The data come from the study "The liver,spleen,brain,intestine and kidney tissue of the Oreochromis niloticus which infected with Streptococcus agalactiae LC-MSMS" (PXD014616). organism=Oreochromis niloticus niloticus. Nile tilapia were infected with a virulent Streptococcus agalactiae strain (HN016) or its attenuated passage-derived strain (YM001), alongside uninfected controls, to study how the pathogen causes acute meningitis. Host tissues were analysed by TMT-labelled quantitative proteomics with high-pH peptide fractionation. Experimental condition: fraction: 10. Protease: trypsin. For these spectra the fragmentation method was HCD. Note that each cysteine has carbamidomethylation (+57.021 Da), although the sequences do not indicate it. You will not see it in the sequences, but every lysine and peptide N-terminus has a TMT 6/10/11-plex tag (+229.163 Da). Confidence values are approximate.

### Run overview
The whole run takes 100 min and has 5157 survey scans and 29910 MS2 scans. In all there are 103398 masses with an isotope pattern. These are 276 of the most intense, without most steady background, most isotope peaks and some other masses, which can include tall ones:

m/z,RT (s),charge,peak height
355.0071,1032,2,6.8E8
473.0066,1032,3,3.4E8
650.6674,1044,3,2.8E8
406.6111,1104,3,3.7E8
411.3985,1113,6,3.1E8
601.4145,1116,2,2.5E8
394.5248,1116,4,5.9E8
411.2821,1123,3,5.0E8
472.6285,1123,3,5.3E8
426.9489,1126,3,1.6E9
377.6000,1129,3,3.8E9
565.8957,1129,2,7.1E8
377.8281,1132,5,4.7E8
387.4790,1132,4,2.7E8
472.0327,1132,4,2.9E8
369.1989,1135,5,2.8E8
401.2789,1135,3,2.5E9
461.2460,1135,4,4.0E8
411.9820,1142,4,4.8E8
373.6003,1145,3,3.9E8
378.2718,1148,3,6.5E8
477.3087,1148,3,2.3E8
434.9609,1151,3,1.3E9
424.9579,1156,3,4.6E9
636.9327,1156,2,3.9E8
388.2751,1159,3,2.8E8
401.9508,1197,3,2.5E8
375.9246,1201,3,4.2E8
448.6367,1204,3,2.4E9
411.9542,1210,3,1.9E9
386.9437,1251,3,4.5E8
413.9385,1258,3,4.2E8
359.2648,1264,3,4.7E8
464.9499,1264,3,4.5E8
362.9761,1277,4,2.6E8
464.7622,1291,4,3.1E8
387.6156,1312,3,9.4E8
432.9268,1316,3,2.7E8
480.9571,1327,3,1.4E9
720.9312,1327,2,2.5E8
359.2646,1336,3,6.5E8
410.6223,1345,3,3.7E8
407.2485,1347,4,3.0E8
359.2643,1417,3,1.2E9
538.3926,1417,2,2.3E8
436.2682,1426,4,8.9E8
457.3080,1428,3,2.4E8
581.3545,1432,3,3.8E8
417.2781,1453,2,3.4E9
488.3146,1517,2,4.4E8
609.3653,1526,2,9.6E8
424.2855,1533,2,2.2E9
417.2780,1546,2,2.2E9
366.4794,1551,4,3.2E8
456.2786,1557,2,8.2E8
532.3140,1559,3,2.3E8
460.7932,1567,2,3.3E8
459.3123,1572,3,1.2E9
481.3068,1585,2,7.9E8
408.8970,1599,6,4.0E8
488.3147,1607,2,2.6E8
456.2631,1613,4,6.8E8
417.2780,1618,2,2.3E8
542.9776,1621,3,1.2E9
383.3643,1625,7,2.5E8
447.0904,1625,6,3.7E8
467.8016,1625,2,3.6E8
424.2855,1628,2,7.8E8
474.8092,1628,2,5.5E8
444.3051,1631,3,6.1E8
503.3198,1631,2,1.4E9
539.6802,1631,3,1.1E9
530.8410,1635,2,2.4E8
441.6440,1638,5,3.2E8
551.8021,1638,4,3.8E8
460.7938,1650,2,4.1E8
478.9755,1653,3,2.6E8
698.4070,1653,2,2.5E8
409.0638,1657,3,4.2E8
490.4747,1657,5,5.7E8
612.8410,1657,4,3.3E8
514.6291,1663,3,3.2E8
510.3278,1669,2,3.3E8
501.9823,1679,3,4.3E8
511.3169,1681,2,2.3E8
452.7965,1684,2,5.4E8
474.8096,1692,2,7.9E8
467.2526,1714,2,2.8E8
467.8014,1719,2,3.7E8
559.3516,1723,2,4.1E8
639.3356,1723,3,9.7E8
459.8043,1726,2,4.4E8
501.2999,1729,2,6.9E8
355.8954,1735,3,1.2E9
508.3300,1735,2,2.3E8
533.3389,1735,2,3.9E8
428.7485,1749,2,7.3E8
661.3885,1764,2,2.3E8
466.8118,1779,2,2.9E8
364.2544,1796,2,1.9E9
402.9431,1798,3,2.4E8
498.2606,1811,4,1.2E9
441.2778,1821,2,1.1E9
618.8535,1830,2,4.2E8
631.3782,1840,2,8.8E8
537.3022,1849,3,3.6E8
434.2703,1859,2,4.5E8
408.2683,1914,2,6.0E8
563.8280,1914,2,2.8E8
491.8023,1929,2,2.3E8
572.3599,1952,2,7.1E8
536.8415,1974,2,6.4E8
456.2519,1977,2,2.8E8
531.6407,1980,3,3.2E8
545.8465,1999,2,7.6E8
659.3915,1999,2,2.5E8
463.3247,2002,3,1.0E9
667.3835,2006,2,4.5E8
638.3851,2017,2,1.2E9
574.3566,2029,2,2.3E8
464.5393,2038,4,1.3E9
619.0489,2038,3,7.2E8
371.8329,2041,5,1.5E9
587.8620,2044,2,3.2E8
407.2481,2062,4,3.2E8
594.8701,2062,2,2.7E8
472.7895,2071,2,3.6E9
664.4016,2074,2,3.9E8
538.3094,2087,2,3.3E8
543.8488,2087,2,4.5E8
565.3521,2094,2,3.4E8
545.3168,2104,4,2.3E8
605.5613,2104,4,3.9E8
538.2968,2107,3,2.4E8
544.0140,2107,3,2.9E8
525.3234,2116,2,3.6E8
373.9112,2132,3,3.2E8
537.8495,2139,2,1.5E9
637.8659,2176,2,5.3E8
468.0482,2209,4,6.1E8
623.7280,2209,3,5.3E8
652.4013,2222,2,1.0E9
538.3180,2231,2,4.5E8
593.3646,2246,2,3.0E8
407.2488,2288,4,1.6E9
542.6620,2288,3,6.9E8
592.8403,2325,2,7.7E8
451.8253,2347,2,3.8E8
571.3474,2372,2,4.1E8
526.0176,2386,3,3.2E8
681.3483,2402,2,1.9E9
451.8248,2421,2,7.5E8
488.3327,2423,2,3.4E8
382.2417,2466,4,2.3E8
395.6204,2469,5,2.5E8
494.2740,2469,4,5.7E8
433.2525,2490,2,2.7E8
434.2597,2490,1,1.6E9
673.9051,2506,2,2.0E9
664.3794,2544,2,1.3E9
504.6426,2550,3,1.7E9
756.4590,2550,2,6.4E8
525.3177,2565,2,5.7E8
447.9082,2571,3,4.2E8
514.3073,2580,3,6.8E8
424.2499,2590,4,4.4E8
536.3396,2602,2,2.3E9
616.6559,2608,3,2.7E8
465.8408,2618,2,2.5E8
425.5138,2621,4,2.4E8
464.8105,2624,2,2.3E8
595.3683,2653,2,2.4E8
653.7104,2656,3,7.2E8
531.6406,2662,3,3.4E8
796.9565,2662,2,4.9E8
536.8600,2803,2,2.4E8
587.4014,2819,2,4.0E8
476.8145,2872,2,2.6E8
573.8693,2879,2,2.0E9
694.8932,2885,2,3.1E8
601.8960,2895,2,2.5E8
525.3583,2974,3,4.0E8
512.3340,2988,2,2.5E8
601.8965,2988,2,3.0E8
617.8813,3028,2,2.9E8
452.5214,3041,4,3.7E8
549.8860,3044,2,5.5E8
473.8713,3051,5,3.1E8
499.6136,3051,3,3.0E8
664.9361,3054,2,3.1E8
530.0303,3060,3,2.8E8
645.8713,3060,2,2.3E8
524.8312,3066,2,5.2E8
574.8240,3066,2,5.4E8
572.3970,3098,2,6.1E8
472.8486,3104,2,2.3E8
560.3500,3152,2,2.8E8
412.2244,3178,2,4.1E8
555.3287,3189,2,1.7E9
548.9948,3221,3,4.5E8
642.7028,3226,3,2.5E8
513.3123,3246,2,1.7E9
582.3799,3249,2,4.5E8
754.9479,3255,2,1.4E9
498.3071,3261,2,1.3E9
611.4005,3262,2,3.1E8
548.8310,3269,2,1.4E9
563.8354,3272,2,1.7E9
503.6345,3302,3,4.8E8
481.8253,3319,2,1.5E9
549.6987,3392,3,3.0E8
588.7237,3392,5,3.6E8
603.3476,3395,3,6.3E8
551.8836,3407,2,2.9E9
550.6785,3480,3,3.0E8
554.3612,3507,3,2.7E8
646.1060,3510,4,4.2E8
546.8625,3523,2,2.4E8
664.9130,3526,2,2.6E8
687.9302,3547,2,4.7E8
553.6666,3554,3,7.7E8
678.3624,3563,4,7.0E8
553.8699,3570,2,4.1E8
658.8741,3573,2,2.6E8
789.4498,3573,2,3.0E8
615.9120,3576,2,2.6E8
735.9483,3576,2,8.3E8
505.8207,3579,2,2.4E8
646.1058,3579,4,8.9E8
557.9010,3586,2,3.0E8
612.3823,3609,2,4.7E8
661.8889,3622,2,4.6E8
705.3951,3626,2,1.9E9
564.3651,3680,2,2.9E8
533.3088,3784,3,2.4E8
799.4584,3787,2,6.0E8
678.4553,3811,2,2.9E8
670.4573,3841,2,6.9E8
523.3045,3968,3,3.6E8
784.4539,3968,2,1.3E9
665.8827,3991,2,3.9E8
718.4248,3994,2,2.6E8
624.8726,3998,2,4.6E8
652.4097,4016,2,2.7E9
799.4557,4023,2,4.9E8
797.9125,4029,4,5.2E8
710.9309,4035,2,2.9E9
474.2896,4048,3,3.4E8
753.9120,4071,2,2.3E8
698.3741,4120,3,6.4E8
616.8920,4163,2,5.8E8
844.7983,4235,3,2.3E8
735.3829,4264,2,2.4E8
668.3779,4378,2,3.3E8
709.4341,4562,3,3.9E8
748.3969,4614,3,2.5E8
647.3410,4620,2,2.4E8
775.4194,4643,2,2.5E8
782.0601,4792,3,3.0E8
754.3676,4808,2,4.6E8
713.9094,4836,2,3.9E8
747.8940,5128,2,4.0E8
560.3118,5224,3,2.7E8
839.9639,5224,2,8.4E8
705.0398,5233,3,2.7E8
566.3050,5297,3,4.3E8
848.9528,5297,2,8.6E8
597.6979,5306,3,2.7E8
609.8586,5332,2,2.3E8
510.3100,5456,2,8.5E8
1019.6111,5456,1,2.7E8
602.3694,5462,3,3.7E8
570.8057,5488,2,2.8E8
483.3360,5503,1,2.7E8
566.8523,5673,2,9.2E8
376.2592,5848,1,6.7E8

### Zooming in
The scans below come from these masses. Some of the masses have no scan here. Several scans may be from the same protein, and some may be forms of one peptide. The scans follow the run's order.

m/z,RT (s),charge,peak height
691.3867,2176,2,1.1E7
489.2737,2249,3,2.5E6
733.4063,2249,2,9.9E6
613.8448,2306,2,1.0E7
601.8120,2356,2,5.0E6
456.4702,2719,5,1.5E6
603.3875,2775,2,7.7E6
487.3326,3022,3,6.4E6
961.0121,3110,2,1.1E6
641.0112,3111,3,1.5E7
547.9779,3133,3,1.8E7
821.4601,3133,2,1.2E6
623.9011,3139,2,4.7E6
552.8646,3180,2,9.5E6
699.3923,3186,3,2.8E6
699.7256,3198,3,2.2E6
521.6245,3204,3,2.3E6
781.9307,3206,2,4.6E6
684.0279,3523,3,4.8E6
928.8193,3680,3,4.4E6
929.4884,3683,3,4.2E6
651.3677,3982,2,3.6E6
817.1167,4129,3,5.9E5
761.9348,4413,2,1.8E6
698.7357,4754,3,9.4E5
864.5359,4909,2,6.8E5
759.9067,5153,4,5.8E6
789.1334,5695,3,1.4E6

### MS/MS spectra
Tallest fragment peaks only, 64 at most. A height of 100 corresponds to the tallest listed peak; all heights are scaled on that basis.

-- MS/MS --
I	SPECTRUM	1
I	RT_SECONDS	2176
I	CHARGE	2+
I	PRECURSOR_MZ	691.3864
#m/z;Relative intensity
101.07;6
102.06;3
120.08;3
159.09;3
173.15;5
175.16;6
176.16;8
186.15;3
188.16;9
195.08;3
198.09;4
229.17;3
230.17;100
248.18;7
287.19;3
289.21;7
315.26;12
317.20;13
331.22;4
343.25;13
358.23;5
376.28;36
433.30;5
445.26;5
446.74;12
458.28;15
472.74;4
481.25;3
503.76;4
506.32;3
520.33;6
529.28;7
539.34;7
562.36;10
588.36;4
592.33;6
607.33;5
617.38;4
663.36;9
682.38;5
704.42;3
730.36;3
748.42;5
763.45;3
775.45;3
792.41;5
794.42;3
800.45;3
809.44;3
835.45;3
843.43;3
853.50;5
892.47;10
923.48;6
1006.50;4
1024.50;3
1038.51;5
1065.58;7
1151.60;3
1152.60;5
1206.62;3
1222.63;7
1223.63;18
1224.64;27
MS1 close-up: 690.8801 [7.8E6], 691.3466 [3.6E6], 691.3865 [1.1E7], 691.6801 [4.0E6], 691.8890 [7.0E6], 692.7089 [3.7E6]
Identified fragments: 230.17 = cleaved tag; 376.28 = y1; 607.33 = b3; 682.38 = precursor-H2O++; 1006.50 = b8; 331.22 = b1; 617.38 = y4; 120.08 = immonium F; 102.06 = immonium E; 704.42 = y5; 775.45 = y6
Best match: TFEASGPSK (prob. 0.70)
Source protein: Interleukin enhancer binding factor 3b (ILF3, A0A669EE86), if the peptide is right

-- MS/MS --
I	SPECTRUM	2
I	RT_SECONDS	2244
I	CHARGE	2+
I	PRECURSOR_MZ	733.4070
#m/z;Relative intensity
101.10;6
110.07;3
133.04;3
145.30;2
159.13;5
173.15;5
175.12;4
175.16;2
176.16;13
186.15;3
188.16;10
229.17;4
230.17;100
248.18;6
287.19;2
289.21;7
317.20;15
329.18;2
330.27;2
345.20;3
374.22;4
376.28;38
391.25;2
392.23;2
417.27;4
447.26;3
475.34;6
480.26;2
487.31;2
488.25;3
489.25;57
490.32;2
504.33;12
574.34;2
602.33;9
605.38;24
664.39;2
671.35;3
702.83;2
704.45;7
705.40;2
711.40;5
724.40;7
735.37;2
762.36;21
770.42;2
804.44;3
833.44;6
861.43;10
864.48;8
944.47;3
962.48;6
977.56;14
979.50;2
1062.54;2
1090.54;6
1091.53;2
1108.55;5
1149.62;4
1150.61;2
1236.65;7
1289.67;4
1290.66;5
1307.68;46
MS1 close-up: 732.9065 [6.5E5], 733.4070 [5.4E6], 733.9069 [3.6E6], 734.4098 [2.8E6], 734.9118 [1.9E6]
Identified fragments: 230.17 = cleaved tag; 489.25 = b3; 376.28 = y1; 605.38 = y3; 762.36 = b5; 317.20 = b1; 977.56 = y6; 504.33 = y2; 861.43 = b6; 602.33 = b4; 864.48 = y5; 289.21 = a1; 704.45 = y4; 724.40 = precursor-H2O++; 833.44 = a6; 962.48 = b7; 1090.54 = b8; 374.22 = b2; 133.04 = immonium C(cam); 944.47 = b7-H2O; 487.31 = y2-NH3; 329.18 = VTQ internal; 1062.54 = a8; 574.34 = a4
Best match: SGDLCVTQK (prob. 0.99)
Source protein: Phenazine biosynthesis like protein domain containing (PBLD, I3KK43)

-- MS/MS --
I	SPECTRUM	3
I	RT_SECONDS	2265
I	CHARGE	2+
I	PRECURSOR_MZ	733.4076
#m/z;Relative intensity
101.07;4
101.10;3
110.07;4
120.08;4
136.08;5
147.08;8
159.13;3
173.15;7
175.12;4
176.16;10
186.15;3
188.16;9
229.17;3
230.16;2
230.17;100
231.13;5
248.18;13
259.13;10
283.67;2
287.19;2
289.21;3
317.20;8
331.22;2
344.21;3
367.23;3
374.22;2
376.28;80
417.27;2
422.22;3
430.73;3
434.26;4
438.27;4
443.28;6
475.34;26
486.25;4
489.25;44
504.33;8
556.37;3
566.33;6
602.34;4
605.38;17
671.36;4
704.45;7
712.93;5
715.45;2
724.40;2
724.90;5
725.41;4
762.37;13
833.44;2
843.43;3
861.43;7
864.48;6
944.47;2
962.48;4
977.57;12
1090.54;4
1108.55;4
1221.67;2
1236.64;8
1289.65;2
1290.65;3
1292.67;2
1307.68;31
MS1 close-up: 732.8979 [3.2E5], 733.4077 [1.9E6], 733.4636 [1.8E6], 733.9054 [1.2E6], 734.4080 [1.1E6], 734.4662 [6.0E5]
Same precursor as scan 2 and at about the same time. Recurring here: scan 2's b7, b8, y1, y2, y3, y4, y5 and y6.
Identified fragments: 230.17 = cleaved tag; 376.28 = y1; 489.25 = b3; 605.38 = y3; 762.37 = b5; 977.57 = y6; 504.33 = y2; 317.20 = b1; 861.43 = b6; 704.45 = y4; 864.48 = y5; 724.90 = precursor-NH3++; 602.34 = b4; 101.07 = immonium Q; 962.48 = b7; 1090.54 = b8; 289.21 = a1; 843.43 = b6-H2O; 344.21 = y4-NH3++; 833.44 = a6; 374.22 = b2; 724.40 = precursor-H2O++; 944.47 = b7-H2O
Best match: SGDLCVTQK (prob. 0.99)
Source protein: Phenazine biosynthesis like protein domain containing (PBLD, I3KK43)

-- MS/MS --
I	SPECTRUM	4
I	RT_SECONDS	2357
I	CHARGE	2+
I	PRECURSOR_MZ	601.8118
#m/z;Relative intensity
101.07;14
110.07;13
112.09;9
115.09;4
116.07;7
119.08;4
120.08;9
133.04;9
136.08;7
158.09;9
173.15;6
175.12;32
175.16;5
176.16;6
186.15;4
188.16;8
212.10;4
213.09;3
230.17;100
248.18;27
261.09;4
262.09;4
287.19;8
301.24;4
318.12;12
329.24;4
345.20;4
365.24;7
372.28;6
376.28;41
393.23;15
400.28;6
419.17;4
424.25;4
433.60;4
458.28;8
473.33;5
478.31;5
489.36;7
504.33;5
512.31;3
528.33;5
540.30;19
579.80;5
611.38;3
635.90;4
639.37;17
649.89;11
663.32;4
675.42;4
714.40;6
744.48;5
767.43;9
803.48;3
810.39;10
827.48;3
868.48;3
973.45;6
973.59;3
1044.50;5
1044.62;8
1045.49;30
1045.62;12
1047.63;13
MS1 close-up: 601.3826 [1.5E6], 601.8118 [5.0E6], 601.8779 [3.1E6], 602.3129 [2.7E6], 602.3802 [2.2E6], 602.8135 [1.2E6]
Identified fragments: 230.17 = cleaved tag; 175.12 = y1; 540.30 = b2; 639.37 = b3; 393.23 = b1; 101.07 = immonium Q; 318.12 = y2-NH3; 810.39 = y6; 158.09 = y1-NH3; 120.08 = immonium F; 767.43 = b4; 112.09 = immonium R-NH3; 133.04 = immonium C(cam); 136.08 = immonium Y; 365.24 = a1; 419.17 = y3-NH3; 663.32 = y5; 868.48 = b5; 611.38 = a3; 512.31 = a2
Best match: YFVQTCR (prob. 0.99)
Source protein: High mobility group box 1a (hmgb1a, I3K4E7)

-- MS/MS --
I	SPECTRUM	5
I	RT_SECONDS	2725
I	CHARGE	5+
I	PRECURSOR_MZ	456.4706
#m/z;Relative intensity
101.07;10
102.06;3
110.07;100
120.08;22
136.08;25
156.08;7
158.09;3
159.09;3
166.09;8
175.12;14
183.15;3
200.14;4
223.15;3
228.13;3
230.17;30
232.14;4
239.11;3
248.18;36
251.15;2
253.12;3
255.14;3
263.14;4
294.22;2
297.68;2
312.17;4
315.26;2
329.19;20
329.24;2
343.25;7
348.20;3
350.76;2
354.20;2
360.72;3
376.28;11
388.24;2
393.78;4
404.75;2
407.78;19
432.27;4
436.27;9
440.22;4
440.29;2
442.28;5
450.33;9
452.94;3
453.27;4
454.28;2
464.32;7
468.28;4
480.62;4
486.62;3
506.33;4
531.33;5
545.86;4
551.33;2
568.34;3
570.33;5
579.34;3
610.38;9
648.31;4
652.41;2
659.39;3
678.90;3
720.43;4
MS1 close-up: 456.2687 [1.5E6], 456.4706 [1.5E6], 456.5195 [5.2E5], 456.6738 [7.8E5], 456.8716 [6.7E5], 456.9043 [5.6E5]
Identified fragments: 110.07 = immonium H; 230.17 = cleaved tag; 136.08 = immonium Y; 329.19 = y3; 407.78 = b3++; 175.12 = y1; 101.07 = immonium Q; 610.38 = b6++; 464.32 = b4++; 570.33 = y5; 545.86 = b5++; 200.14 = LN-CO internal; 440.22 = y4-NH3; 720.43 = b8-H2O++; 312.17 = y3-NH3; 232.14 = y2; 453.27 = b7+++ isotope; 678.90 = b7++; 102.06 = immonium E; 223.15 = LH-CO internal; 158.09 = y1-NH3; 486.62 = b8+++; 228.13 = LN internal; 239.11 = HT internal; 452.94 = b7+++; 350.76 = b2++; 294.22 = b1++; 251.15 = LH internal; 354.20 = y6++
Best match: KLNLYEHTLHLQPGR picked at isotope +1 (prob. 0.99)
Source protein: Inter-alpha-trypsin inhibitor heavy chain 2 (ITIH2, A0A669C0R3)

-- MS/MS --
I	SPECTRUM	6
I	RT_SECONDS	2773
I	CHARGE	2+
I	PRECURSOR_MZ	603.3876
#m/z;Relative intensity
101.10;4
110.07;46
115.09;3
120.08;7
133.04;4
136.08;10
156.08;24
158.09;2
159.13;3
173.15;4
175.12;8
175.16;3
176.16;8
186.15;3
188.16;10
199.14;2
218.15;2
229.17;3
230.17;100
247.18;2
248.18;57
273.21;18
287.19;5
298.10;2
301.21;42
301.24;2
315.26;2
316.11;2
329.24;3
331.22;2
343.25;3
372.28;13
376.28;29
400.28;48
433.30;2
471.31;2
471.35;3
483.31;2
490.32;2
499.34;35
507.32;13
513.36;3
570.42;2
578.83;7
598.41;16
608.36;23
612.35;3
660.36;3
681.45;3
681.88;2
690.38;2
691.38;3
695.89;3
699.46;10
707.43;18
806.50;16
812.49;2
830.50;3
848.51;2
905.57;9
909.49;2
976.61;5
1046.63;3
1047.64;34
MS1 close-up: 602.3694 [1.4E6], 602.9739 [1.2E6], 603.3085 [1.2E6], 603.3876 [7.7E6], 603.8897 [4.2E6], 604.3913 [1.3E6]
Identified fragments: 230.17 = cleaved tag; 400.28 = b2; 301.21 = b1; 499.34 = b3; 376.28 = y1; 608.36 = y3; 707.43 = y4; 273.21 = a1; 598.41 = b4; 806.50 = y5; 372.28 = a2; 507.32 = y2; 699.46 = b5; 905.57 = y6; 471.35 = a3; 681.45 = b5-H2O; 830.50 = b6; 199.14 = VV internal; 812.49 = b6-H2O; 570.42 = a4
Best match: AVVVTMK (prob. 0.95)
Source protein: Phenazine biosynthesis like protein domain containing (PBLD, I3KK43)

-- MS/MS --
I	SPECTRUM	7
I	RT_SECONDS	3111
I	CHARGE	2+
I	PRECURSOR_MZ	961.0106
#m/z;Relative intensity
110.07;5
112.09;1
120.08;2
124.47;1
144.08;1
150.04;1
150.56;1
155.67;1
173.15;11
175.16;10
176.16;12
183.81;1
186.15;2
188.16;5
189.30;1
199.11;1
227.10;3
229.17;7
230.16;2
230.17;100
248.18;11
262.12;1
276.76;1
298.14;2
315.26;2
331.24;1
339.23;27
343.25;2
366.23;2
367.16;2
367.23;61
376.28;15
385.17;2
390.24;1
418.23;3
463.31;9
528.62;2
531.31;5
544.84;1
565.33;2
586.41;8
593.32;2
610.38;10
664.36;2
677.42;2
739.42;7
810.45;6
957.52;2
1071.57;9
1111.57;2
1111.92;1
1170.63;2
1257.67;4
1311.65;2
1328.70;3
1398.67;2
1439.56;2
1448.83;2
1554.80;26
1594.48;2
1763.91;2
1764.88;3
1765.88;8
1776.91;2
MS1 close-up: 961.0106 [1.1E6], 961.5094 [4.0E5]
Identified fragments: 230.17 = cleaved tag; 367.23 = b1; 339.23 = a1; 1554.80 = y12; 376.28 = y1; 610.38 = y3; 1071.57 = y7; 463.31 = y2; 739.42 = y4; 810.45 = y5; 110.07 = immonium H; 1257.67 = y9; 1328.70 = y10; 227.10 = PE internal; 1111.57 = b8; 593.32 = b3; 298.14 = PEA internal; 664.36 = b4; 120.08 = immonium F; 1311.65 = b10; 385.17 = PEAS internal; 1170.63 = y8; 565.33 = a3; 957.52 = y6; 262.12 = NF internal; 199.11 = PE-CO internal
Best match: HPEASVNFAEFSK (prob. 0.99)
Source protein: High mobility group box 1a (hmgb1a, I3K4E7)

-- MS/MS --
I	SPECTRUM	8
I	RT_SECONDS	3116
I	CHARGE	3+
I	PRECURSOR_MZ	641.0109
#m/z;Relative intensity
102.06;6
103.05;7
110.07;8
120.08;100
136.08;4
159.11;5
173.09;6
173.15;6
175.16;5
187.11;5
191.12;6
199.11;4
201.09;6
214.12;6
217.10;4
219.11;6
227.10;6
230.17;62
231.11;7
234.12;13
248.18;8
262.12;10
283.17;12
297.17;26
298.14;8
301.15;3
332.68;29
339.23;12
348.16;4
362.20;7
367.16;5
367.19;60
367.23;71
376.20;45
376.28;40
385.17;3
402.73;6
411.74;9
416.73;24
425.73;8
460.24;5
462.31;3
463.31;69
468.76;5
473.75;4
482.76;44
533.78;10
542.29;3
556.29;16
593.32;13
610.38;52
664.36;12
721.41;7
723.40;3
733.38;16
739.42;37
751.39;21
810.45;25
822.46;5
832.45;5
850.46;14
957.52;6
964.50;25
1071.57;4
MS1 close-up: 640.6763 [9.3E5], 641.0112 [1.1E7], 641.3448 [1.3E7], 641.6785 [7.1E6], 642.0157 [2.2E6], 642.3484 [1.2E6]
The same neutral mass as scan 7, in a different charge state and at about the same time. Shared peaks include scan 7's b4, y1, y2, y3, y4, y5, y6 and y7.
Identified fragments: 120.08 = immonium F; 367.23 = b1; 463.31 = y2; 230.17 = cleaved tag; 367.19 = b5-H2O++; 610.38 = y3; 376.20 = b5++; 482.76 = b7++; 376.28 = y1; 739.42 = y4; 332.68 = b4++; 297.17 = b3++; 964.50 = b7; 810.45 = y5; 416.73 = b6-H2O++; 751.39 = b5; 556.29 = b8++; 733.38 = b5-H2O; 850.46 = b6; 234.12 = NF-CO internal; 593.32 = b3; 664.36 = b4; 339.23 = a1; 262.12 = NF internal; 110.07 = immonium H; 298.14 = PEA internal; 425.73 = b6++; 721.41 = y4-H2O; 214.12 = VN internal; 102.06 = immonium E; 219.11 = FA internal; 227.10 = PE internal; 191.12 = FA-CO internal; 957.52 = y6; 173.09 = EA-CO internal; 201.09 = EA internal; 832.45 = b6-H2O; 187.11 = SV internal; 822.46 = a6; 159.11 = SV-CO internal; 473.75 = b7-H2O++; 1071.57 = y7; 199.11 = PE-CO internal; 348.16 = FAE internal; 723.40 = a5; 385.17 = PEAS internal; 301.15 = SVN internal
Best match: HPEASVNFAEFSK (prob. 0.99)
Source protein: High mobility group box 1a (hmgb1a, I3K4E7)

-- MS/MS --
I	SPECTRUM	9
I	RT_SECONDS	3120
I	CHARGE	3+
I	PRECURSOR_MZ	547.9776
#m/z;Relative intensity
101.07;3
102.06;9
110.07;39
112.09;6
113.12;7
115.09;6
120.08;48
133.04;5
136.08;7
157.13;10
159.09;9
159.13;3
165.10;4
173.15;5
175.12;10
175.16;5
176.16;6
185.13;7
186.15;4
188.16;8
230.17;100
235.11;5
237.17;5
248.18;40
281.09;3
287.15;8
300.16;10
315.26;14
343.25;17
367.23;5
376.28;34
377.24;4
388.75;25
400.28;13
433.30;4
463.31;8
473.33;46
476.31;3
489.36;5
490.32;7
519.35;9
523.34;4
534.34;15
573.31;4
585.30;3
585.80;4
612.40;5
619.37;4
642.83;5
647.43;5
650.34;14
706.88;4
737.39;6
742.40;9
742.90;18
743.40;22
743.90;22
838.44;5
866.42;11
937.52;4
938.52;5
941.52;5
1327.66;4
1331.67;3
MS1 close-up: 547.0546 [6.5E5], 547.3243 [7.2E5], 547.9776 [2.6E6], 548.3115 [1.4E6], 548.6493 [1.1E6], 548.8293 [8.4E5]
Identified fragments: 230.17 = cleaved tag; 120.08 = immonium F; 473.33 = y2; 376.28 = y1; 388.75 = y4++; 343.25 = b1; 650.34 = y8++; 315.26 = a1; 866.42 = b5; 102.06 = immonium E; 490.32 = b2; 737.39 = b4; 112.09 = immonium R-NH3; 612.40 = y3-NH3; 838.44 = a5; 237.17 = y2++; 133.04 = immonium C(cam); 585.80 = b7++ isotope; 585.30 = b7++
Best match: IFCSEFRPK (prob. 0.99)
Source protein: High mobility group box 1a (hmgb1a, I3K4E7)

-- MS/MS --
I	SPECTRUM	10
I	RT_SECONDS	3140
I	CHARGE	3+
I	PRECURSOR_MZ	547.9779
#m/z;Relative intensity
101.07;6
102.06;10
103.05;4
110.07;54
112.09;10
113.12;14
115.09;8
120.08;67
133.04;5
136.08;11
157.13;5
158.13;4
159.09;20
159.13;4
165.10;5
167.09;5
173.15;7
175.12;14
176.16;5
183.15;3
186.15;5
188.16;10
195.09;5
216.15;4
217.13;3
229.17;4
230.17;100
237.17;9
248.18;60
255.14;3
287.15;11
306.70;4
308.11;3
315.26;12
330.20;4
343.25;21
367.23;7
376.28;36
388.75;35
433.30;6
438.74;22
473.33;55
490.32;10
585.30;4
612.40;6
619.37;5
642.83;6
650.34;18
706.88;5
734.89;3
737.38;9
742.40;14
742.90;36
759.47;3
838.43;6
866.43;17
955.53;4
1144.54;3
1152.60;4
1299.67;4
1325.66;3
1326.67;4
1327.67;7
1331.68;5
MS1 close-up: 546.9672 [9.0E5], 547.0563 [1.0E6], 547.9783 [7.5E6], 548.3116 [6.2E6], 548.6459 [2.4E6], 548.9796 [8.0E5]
The same precursor as scan 9 and at about the same time. The peaks in common include scan 9's b2, b4, b5, b7++, y1, y2, y2++ and y4++.
Identified fragments: 230.17 = cleaved tag; 120.08 = immonium F; 473.33 = y2; 376.28 = y1; 388.75 = y4++; 343.25 = b1; 866.43 = b5; 315.26 = a1; 490.32 = b2; 102.06 = immonium E; 112.09 = immonium R-NH3; 737.38 = b4; 237.17 = y2++; 838.43 = a5; 612.40 = y3-NH3; 133.04 = immonium C(cam); 1299.67 = y8; 306.70 = y3-NH3++; 1152.60 = y7; 585.30 = b7++; 759.47 = y4-NH3
Best match: IFCSEFRPK (prob. 0.99)
Source protein: High mobility group box 1a (hmgb1a, I3K4E7)

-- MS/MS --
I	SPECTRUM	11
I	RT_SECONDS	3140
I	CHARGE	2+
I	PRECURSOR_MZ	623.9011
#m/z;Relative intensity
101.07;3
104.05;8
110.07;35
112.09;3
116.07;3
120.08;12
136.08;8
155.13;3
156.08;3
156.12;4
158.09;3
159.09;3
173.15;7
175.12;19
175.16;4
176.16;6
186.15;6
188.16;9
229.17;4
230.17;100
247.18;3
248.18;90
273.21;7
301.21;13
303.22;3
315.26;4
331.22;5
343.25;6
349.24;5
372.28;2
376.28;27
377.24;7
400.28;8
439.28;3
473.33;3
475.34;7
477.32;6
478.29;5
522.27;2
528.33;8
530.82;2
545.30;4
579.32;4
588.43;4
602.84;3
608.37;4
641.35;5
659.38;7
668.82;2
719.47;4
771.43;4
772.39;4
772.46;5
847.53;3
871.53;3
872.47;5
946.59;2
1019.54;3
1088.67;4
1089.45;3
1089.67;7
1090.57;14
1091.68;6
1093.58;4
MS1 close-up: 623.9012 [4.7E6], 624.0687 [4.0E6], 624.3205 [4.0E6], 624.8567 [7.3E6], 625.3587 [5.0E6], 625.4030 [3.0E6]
Identified fragments: 230.17 = cleaved tag; 376.28 = y1; 301.21 = b1; 528.33 = b3; 104.05 = immonium M; 400.28 = b2; 475.34 = y2; 273.21 = a1; 659.38 = b4; 772.46 = b5; 588.43 = y3; 719.47 = y4; 847.53 = y5; 871.53 = b6; 101.07 = immonium Q; 946.59 = y6; 372.28 = a2
Best match: AVQMLVK (prob. 0.99)
Source protein: Inter-alpha-trypsin inhibitor heavy chain 2 (ITIH2, A0A669C0R3)

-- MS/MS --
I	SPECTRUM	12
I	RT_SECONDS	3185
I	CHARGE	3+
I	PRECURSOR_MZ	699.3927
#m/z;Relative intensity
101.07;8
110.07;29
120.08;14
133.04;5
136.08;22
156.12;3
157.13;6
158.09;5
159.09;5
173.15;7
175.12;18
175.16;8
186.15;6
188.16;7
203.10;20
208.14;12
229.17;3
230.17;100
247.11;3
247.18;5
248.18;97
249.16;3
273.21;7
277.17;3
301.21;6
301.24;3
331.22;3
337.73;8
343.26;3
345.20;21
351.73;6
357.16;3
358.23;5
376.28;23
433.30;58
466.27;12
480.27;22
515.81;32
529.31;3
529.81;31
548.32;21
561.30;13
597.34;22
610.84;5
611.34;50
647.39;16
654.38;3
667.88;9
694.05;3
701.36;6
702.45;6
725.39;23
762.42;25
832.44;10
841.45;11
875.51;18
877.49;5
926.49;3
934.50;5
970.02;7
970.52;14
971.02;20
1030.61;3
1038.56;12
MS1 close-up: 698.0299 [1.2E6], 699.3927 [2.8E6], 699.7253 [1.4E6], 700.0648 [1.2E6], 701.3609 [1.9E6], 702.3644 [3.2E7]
Identified fragments: 230.17 = cleaved tag; 433.30 = y2; 611.34 = b6++; 529.81 = b5++; 762.42 = y5; 376.28 = y1; 725.39 = b8++; 480.27 = b4++; 136.08 = immonium Y; 548.32 = y3; 345.20 = b1; 875.51 = y6; 647.39 = y4; 1038.56 = y7; 832.44 = b10++; 667.88 = b7++; 702.45 = b2; 351.73 = b2++; 133.04 = immonium C(cam); 357.16 = PCV internal
Best match: DKPCVYIDVDGK (prob. 0.99)
Source protein: Mannose receptor, C type 1b (LOC100709747, A0A669ECC2)

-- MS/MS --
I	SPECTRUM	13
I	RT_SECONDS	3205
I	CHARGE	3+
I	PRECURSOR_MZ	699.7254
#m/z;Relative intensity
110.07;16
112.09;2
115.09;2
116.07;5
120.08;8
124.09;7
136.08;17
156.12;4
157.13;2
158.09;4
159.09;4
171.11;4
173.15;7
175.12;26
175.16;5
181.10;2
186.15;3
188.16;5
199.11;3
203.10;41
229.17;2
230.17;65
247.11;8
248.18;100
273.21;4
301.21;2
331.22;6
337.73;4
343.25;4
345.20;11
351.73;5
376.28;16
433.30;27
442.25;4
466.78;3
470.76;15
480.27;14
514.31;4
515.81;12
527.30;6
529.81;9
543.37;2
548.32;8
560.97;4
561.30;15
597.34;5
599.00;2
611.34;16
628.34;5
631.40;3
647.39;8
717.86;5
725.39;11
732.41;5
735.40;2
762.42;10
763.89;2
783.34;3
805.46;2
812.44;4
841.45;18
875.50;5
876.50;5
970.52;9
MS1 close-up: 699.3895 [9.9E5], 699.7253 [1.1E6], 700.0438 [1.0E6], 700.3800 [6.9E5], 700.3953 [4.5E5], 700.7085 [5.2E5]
Identified fragments: 230.17 = cleaved tag; 433.30 = y2; 136.08 = immonium Y; 611.34 = b6++; 376.28 = y1; 480.27 = b4++; 345.20 = b1; 725.39 = b8++; 762.42 = y5; 529.81 = b5++; 548.32 = y3; 647.39 = y4; 876.50 = y11++; 875.50 = y6; 351.73 = b2++
Best match: DKPCVYIDVDGK picked at isotope +1 (prob. 0.99)
Source protein: Mannose receptor, C type 1b (LOC100709747, A0A669ECC2)

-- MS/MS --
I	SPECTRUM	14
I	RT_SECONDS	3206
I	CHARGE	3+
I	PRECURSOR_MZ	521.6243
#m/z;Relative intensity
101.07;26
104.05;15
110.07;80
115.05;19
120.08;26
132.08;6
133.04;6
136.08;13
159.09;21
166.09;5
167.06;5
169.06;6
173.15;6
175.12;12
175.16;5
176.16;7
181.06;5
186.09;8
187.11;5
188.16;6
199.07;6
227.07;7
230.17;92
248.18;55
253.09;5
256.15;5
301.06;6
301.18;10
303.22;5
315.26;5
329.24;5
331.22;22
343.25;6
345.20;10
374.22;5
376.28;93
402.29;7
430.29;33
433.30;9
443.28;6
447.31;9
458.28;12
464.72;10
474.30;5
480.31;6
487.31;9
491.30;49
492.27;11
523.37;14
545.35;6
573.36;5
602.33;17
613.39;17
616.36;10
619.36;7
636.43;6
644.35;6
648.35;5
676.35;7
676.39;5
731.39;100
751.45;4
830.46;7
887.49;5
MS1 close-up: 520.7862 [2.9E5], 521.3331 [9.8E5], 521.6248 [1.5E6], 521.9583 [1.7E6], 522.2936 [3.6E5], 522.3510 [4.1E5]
Identified fragments: 731.39 = b4; 376.28 = y1; 230.17 = cleaved tag; 491.30 = y2; 430.29 = b2; 101.07 = immonium Q; 331.22 = b1; 159.09 = immonium W; 602.33 = y3-NH3; 301.18 = y3-H2O++; 616.36 = b3; 830.46 = b5; 619.36 = y3; 402.29 = a2; 887.49 = b6; 676.39 = y4; 303.22 = a1
Best match: TVWDVGGQDK (prob. 0.99)
Source protein: ARF GTPase 5 (ARF5, I3JL29)

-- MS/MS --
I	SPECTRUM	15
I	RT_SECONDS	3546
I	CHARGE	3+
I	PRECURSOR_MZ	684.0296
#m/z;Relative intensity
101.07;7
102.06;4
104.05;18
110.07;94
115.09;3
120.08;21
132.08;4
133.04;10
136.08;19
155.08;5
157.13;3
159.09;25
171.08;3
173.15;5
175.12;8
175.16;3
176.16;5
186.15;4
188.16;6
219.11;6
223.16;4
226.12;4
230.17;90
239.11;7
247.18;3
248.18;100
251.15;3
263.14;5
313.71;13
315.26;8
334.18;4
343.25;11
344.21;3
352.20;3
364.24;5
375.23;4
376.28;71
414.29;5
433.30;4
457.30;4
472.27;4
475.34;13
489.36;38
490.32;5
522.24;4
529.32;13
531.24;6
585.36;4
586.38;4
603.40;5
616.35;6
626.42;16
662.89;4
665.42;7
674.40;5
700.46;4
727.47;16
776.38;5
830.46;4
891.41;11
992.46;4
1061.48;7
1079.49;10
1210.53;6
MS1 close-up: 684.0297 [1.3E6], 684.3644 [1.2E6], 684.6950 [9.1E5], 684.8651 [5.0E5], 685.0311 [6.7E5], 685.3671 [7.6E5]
Identified fragments: 110.07 = immonium H; 230.17 = cleaved tag; 376.28 = y1; 489.36 = y2; 104.05 = immonium M; 626.42 = y3; 727.47 = y4; 529.32 = b3; 313.71 = y3++; 343.25 = b1; 891.41 = b6; 1079.49 = b8; 133.04 = immonium C(cam); 315.26 = a1; 239.11 = TH internal; 1061.48 = b8-H2O; 1210.53 = b9; 616.35 = b4; 414.29 = b2; 776.38 = b5; 364.24 = y4++; 992.46 = b7; 334.18 = LTH-H2O internal; 223.16 = HL-CO internal; 251.15 = HL internal; 352.20 = LTH internal
Best match: LADSCDTSMLTHLK (prob. 0.99)
Source protein: Phenazine biosynthesis like protein domain containing (PBLD, I3KK43)

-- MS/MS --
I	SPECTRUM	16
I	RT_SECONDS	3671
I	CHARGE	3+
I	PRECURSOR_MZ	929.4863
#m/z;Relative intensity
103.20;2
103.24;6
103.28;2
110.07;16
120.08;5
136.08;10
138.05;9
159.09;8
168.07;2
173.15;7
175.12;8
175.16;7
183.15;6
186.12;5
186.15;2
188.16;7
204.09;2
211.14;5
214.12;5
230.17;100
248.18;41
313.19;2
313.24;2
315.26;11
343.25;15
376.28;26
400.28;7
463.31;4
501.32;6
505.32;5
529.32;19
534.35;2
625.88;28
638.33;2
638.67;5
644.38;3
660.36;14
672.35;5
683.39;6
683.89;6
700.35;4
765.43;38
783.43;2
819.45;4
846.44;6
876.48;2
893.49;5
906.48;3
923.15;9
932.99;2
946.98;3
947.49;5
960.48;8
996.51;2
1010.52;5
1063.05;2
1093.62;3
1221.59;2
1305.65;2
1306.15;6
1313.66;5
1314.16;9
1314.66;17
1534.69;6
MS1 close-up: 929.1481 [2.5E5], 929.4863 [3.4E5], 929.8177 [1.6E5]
Identified fragments: 230.17 = cleaved tag; 765.43 = y4; 625.88 = y6++; 376.28 = y1; 529.32 = b3; 343.25 = b1; 660.36 = b4; 315.26 = a1; 136.08 = immonium Y; 159.09 = immonium W; 960.48 = b6; 400.28 = b2; 1534.69 = b12; 846.44 = b5; 501.32 = a3; 683.89 = y7++ isotope; 683.39 = y7++; 505.32 = y2; 1010.52 = b14++; 893.49 = y5; 1221.59 = y17++; 783.43 = y9++; 1063.05 = y14++
Best match: LGEMWNSTAAEDKQPYEK picked at isotope +2 (prob. 0.99)
Source protein: High mobility group box 1a (hmgb1a, I3K4E7)

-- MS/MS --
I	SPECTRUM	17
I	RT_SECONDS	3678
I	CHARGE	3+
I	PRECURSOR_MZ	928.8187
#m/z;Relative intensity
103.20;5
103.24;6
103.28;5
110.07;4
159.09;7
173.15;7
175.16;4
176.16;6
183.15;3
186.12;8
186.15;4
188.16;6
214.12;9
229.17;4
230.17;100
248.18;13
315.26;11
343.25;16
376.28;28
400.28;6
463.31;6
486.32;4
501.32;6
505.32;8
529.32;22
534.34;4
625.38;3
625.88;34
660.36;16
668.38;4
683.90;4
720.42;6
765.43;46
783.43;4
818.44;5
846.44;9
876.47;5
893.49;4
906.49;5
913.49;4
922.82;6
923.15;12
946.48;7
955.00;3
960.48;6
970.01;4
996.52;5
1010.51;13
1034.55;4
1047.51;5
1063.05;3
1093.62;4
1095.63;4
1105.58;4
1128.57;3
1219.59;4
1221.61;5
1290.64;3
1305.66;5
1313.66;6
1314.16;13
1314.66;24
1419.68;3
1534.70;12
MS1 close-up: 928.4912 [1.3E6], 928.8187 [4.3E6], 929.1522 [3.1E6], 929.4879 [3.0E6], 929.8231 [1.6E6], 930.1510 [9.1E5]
Identified fragments: 230.17 = cleaved tag; 765.43 = y4; 625.88 = y6++; 376.28 = y1; 529.32 = b3; 343.25 = b1; 660.36 = b4; 1010.51 = b14++; 923.15 = precursor-NH3+++; 1534.70 = b12; 315.26 = a1; 846.44 = b5; 505.32 = y2; 946.48 = b13++; 159.09 = immonium W; 960.48 = b6; 501.32 = a3; 400.28 = b2; 922.82 = precursor-H2O+++; 818.44 = a5; 876.47 = y5-NH3; 1221.61 = y17++; 1047.51 = b7; 1219.59 = b9; 668.38 = y3; 486.32 = KQ internal; 893.49 = y5; 783.43 = y9++; 970.01 = y13++; 1128.57 = y15++; 1290.64 = b10; 1063.05 = y14++; 1419.68 = b11
Best match: LGEMWNSTAAEDKQPYEK (prob. 0.99)
Source protein: High mobility group box 1a (hmgb1a, I3K4E7)

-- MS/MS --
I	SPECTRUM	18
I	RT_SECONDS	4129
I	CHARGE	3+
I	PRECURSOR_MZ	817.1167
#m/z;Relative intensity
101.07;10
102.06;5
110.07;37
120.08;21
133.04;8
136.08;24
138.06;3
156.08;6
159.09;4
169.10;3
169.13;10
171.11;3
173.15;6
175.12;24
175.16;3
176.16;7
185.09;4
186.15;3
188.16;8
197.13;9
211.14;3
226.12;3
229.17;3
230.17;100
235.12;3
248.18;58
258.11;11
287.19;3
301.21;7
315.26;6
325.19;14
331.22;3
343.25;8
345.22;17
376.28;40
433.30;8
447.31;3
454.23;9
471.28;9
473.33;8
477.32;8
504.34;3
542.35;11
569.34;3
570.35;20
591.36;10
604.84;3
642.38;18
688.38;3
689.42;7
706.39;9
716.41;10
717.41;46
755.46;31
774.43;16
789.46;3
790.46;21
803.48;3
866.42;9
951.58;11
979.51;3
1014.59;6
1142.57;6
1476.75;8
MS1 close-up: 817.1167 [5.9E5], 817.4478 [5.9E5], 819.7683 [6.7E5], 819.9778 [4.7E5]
Identified fragments: 230.17 = cleaved tag; 376.28 = y1; 755.46 = b6; 136.08 = immonium Y; 642.38 = b5; 325.19 = NLP internal; 951.58 = b8; 591.36 = y3; 101.07 = immonium Q; 866.42 = y5; 454.23 = PVQE internal; 706.39 = y4; 477.32 = y2; 133.04 = immonium C(cam); 301.21 = b1; 1142.57 = y7; 102.06 = immonium E; 688.38 = y4-H2O; 979.51 = y6
Best match: AAVGNLPVQEVYLCN[Deamidated]NTK (prob. 0.90)
Source protein: Phenazine biosynthesis like protein domain containing (PBLD, I3KK43)

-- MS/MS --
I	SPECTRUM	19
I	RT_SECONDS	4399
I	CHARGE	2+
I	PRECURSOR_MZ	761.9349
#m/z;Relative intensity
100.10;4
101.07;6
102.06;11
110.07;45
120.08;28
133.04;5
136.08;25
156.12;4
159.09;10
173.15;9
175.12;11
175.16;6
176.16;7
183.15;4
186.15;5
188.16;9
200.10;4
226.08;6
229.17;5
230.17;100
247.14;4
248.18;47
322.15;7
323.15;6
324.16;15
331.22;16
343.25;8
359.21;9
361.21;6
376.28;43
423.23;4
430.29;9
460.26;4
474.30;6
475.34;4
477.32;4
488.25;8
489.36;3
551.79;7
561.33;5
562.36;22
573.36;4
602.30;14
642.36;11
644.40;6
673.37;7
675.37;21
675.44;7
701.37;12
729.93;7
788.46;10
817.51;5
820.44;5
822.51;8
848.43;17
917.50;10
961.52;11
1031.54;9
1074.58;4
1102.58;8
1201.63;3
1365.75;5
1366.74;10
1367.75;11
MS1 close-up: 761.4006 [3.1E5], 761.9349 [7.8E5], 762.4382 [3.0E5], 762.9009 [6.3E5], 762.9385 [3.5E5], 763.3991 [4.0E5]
Identified fragments: 230.17 = cleaved tag; 376.28 = y1; 120.08 = immonium F; 562.36 = y2; 848.43 = b5; 331.22 = a1; 602.30 = b3; 701.37 = b4; 961.52 = b6; 102.06 = immonium E; 159.09 = immonium W; 359.21 = b1; 822.51 = y4; 488.25 = b2; 675.44 = y3; 673.37 = a4; 820.44 = a5; 460.26 = a2
Best match: EENVFIWK (prob. 0.99)
Source protein: Mannose receptor, C type 1b (LOC100709747, A0A669ECC2)

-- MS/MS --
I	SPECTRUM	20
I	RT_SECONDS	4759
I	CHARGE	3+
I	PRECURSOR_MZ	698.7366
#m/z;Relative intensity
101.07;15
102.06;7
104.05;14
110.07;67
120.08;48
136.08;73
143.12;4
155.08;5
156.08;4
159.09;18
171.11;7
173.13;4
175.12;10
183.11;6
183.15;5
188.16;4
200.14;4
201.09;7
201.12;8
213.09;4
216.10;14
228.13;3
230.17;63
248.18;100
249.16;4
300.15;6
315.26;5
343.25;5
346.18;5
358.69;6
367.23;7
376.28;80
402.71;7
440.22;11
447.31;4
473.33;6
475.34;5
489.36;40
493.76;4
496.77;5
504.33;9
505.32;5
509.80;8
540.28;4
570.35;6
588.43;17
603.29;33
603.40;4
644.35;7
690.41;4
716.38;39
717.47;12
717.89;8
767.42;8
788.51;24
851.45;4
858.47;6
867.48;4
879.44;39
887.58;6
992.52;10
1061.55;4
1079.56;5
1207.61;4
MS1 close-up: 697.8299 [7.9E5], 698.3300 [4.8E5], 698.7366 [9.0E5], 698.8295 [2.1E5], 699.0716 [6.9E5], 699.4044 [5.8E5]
Identified fragments: 376.28 = y1; 136.08 = immonium Y; 230.17 = cleaved tag; 489.36 = y2; 716.38 = b5; 879.44 = b6; 603.29 = b4; 788.51 = y5; 588.43 = y3; 101.07 = immonium Q; 216.10 = SQ internal; 717.47 = y4; 992.52 = b7; 201.12 = LS internal; 201.09 = AE internal; 171.11 = VA internal; 102.06 = immonium E; 183.11 = LS-H2O internal; 887.58 = y6; 300.15 = VAE internal; 1079.56 = b8; 200.14 = QV-CO internal; 143.12 = VA-CO internal; 851.45 = a6; 1061.55 = b8-H2O; 1207.61 = b9; 173.13 = LS-CO internal; 228.13 = QV internal
Best match: GSNDLYLSQVAEVIK (prob. 0.99)
Source protein: Zgc:163030 (cst3, I3JUQ6)

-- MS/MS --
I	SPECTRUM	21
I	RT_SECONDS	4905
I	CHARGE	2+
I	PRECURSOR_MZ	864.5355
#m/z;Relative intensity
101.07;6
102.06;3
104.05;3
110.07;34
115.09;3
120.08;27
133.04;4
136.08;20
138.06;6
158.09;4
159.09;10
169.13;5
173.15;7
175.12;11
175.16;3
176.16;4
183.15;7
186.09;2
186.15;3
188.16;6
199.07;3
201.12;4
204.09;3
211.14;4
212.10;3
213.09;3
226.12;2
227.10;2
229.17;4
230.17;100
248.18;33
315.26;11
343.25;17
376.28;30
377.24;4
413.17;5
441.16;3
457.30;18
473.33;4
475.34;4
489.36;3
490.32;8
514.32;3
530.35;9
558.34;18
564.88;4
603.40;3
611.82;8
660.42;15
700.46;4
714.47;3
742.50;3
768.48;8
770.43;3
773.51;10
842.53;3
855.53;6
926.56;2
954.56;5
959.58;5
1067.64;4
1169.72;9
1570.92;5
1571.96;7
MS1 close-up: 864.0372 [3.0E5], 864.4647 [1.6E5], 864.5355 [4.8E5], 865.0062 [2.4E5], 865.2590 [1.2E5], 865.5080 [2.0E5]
Identified fragments: 230.17 = cleaved tag; 376.28 = y1; 558.34 = b3; 457.30 = b2; 343.25 = b1; 660.42 = y4; 315.26 = a1; 773.51 = y5; 159.09 = immonium W; 530.35 = a3; 1169.72 = y8; 490.32 = y2; 768.48 = b5; 855.53 = precursor-NH3++; 954.56 = b6; 959.58 = y6; 1067.64 = b7; 603.40 = y3; 926.56 = a6
Best match: LNTPLWIGLNK picked at isotope +1 (prob. 0.99)
Source protein: Mannose receptor, C type 1b (LOC100709747, A0A669ECC2)

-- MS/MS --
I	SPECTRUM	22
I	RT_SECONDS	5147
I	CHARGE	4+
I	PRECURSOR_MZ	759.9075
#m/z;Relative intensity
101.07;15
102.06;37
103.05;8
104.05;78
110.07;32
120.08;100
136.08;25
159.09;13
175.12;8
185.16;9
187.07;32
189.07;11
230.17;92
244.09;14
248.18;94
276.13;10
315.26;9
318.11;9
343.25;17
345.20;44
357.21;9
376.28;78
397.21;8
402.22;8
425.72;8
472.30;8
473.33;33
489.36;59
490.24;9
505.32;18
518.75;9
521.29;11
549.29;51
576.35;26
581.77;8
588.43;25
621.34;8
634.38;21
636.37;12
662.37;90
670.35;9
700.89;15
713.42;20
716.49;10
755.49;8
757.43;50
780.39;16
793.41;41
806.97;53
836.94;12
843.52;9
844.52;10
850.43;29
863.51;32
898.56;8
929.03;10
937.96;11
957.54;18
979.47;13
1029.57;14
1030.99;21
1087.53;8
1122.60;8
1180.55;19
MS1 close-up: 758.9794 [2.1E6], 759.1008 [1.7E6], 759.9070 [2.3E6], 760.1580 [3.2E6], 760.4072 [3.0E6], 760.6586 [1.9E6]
Identified fragments: 120.08 = immonium F; 230.17 = cleaved tag; 376.28 = y1; 104.05 = immonium M; 489.36 = y2; 102.06 = immonium E; 136.08 = immonium Y; 588.43 = y3; 1030.99 = b14++; 343.25 = b1; 780.39 = b9++; 101.07 = immonium Q; 836.94 = b10++; 937.96 = b12++; 716.49 = y4; 315.26 = a1; 670.35 = b7++; 1087.53 = b15++; 621.34 = b3
Best match: IYDMDKDGYISN[Deamidated]GELFQVLK (prob. 0.95)
Source protein: Dynein axonemal assembly factor 10 (DNAAF10, I3IY44)

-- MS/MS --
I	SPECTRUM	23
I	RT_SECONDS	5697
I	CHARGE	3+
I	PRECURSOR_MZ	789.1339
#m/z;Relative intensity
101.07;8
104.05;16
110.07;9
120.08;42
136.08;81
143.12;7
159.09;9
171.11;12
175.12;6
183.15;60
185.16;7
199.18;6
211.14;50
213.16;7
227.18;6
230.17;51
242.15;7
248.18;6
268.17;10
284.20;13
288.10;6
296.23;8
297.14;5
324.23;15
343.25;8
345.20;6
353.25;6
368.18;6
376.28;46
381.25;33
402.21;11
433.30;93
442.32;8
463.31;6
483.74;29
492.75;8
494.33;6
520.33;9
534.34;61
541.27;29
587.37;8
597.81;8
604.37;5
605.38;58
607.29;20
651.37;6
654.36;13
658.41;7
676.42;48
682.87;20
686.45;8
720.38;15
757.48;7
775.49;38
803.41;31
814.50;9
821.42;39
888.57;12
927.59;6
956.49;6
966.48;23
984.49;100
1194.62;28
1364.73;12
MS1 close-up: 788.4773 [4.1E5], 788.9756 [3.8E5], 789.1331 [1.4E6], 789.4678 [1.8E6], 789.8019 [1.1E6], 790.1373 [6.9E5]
Identified fragments: 984.49 = b6; 433.30 = y2; 136.08 = immonium Y; 534.34 = y3; 183.15 = PL-CO internal; 605.38 = y4; 230.17 = cleaved tag; 211.14 = PL internal; 676.42 = y5; 376.28 = y1; 120.08 = immonium F; 821.42 = b5; 775.49 = y6; 381.25 = PLIG internal; 803.41 = b5-H2O; 1194.62 = b8; 966.48 = b6-H2O; 607.29 = b3; 324.23 = PLI internal; 720.38 = b4; 284.20 = LIG internal; 171.11 = IG internal; 1364.73 = b10; 888.57 = y7; 814.50 = y14-H2O++; 587.37 = y4-H2O; 185.16 = IV-CO internal; 757.48 = y6-H2O; 143.12 = IG-CO internal; 213.16 = IV internal; 242.15 = VAA internal; 658.41 = y5-H2O; 956.49 = a6; 227.18 = LI internal; 494.33 = PLIGL internal; 199.18 = LI-CO internal; 345.20 = b1
Best match: DFDLTYPLIGLIVAATGK (prob. 0.99)
Source protein: NADH-ubiquinone oxidoreductase chain 5 (ND5, E9K8M6)

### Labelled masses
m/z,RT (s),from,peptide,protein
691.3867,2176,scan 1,TFEASGPSK (uncertain),"ILF3, if the peptide is right"
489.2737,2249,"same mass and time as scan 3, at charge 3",SGDLCVTQK,PBLD
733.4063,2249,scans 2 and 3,SGDLCVTQK,PBLD
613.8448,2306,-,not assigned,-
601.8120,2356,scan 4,YFVQTCR,hmgb1a
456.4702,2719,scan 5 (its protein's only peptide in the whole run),KLNLYEHTLHLQPGR picked at isotope +1,ITIH2 (rests on one peptide)
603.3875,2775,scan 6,AVVVTMK,PBLD
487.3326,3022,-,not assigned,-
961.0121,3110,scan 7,HPEASVNFAEFSK,hmgb1a
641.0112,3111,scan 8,HPEASVNFAEFSK,hmgb1a
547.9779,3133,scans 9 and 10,IFCSEFRPK,hmgb1a
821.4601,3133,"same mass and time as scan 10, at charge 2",IFCSEFRPK,hmgb1a
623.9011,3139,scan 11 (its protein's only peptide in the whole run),AVQMLVK,ITIH2 (rests on one peptide)
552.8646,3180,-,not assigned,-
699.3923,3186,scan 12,DKPCVYIDVDGK,"Mannose receptor, C type 1b (A0A669ECC2)"
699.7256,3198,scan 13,DKPCVYIDVDGK picked at isotope +1,"Mannose receptor, C type 1b (A0A669ECC2)"
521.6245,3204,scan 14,TVWDVGGQDK,ARF5
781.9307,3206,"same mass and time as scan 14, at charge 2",TVWDVGGQDK,ARF5
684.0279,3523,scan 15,LADSCDTSMLTHLK,PBLD
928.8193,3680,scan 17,LGEMWNSTAAEDKQPYEK,hmgb1a
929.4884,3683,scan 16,LGEMWNSTAAEDKQPYEK picked at isotope +2,hmgb1a
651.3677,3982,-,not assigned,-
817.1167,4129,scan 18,AAVGNLPVQEVYLCN[Deamidated]NTK,PBLD
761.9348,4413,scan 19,EENVFIWK,"Mannose receptor, C type 1b (A0A669ECC2)"
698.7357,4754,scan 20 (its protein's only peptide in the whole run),GSNDLYLSQVAEVIK,cst3 (rests on one peptide)
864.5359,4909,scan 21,LNTPLWIGLNK picked at isotope +1,"Mannose receptor, C type 1b (A0A669ECC2)"
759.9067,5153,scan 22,IYDMDKDGYISN[Deamidated]GELFQVLK,DNAAF10
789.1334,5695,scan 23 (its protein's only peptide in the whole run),DFDLTYPLIGLIVAATGK,ND5 (rests on one peptide)

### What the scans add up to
- Scans 2, 3, 6, 15 and 18: 4 peptides of Phenazine biosynthesis like protein domain containing (PBLD, I3KK43). These scans cover residues 107-115, 142-159, 165-178 and 195-201 of its 287 residues.
- Scans 4, 7, 8, 9, 10, 16 and 17: 4 peptides of High mobility group box 1a (hmgb1a, I3K4E7). These scans cover residues 20-26, 33-45, 107-115 and 132-149 of its 209 residues.
- Scans 5 and 11: 2 peptides of Inter-alpha-trypsin inhibitor heavy chain 2 (ITIH2, A0A669C0R3). These scans cover residues 193-207 and 398-404 of its 949 residues.
- Scans 12, 13, 19 and 21: 3 peptides of Mannose receptor, C type 1b (LOC100709747, A0A669ECC2). These scans cover residues 847-854, 1165-1175 and 1203-1214 of its 1468 residues.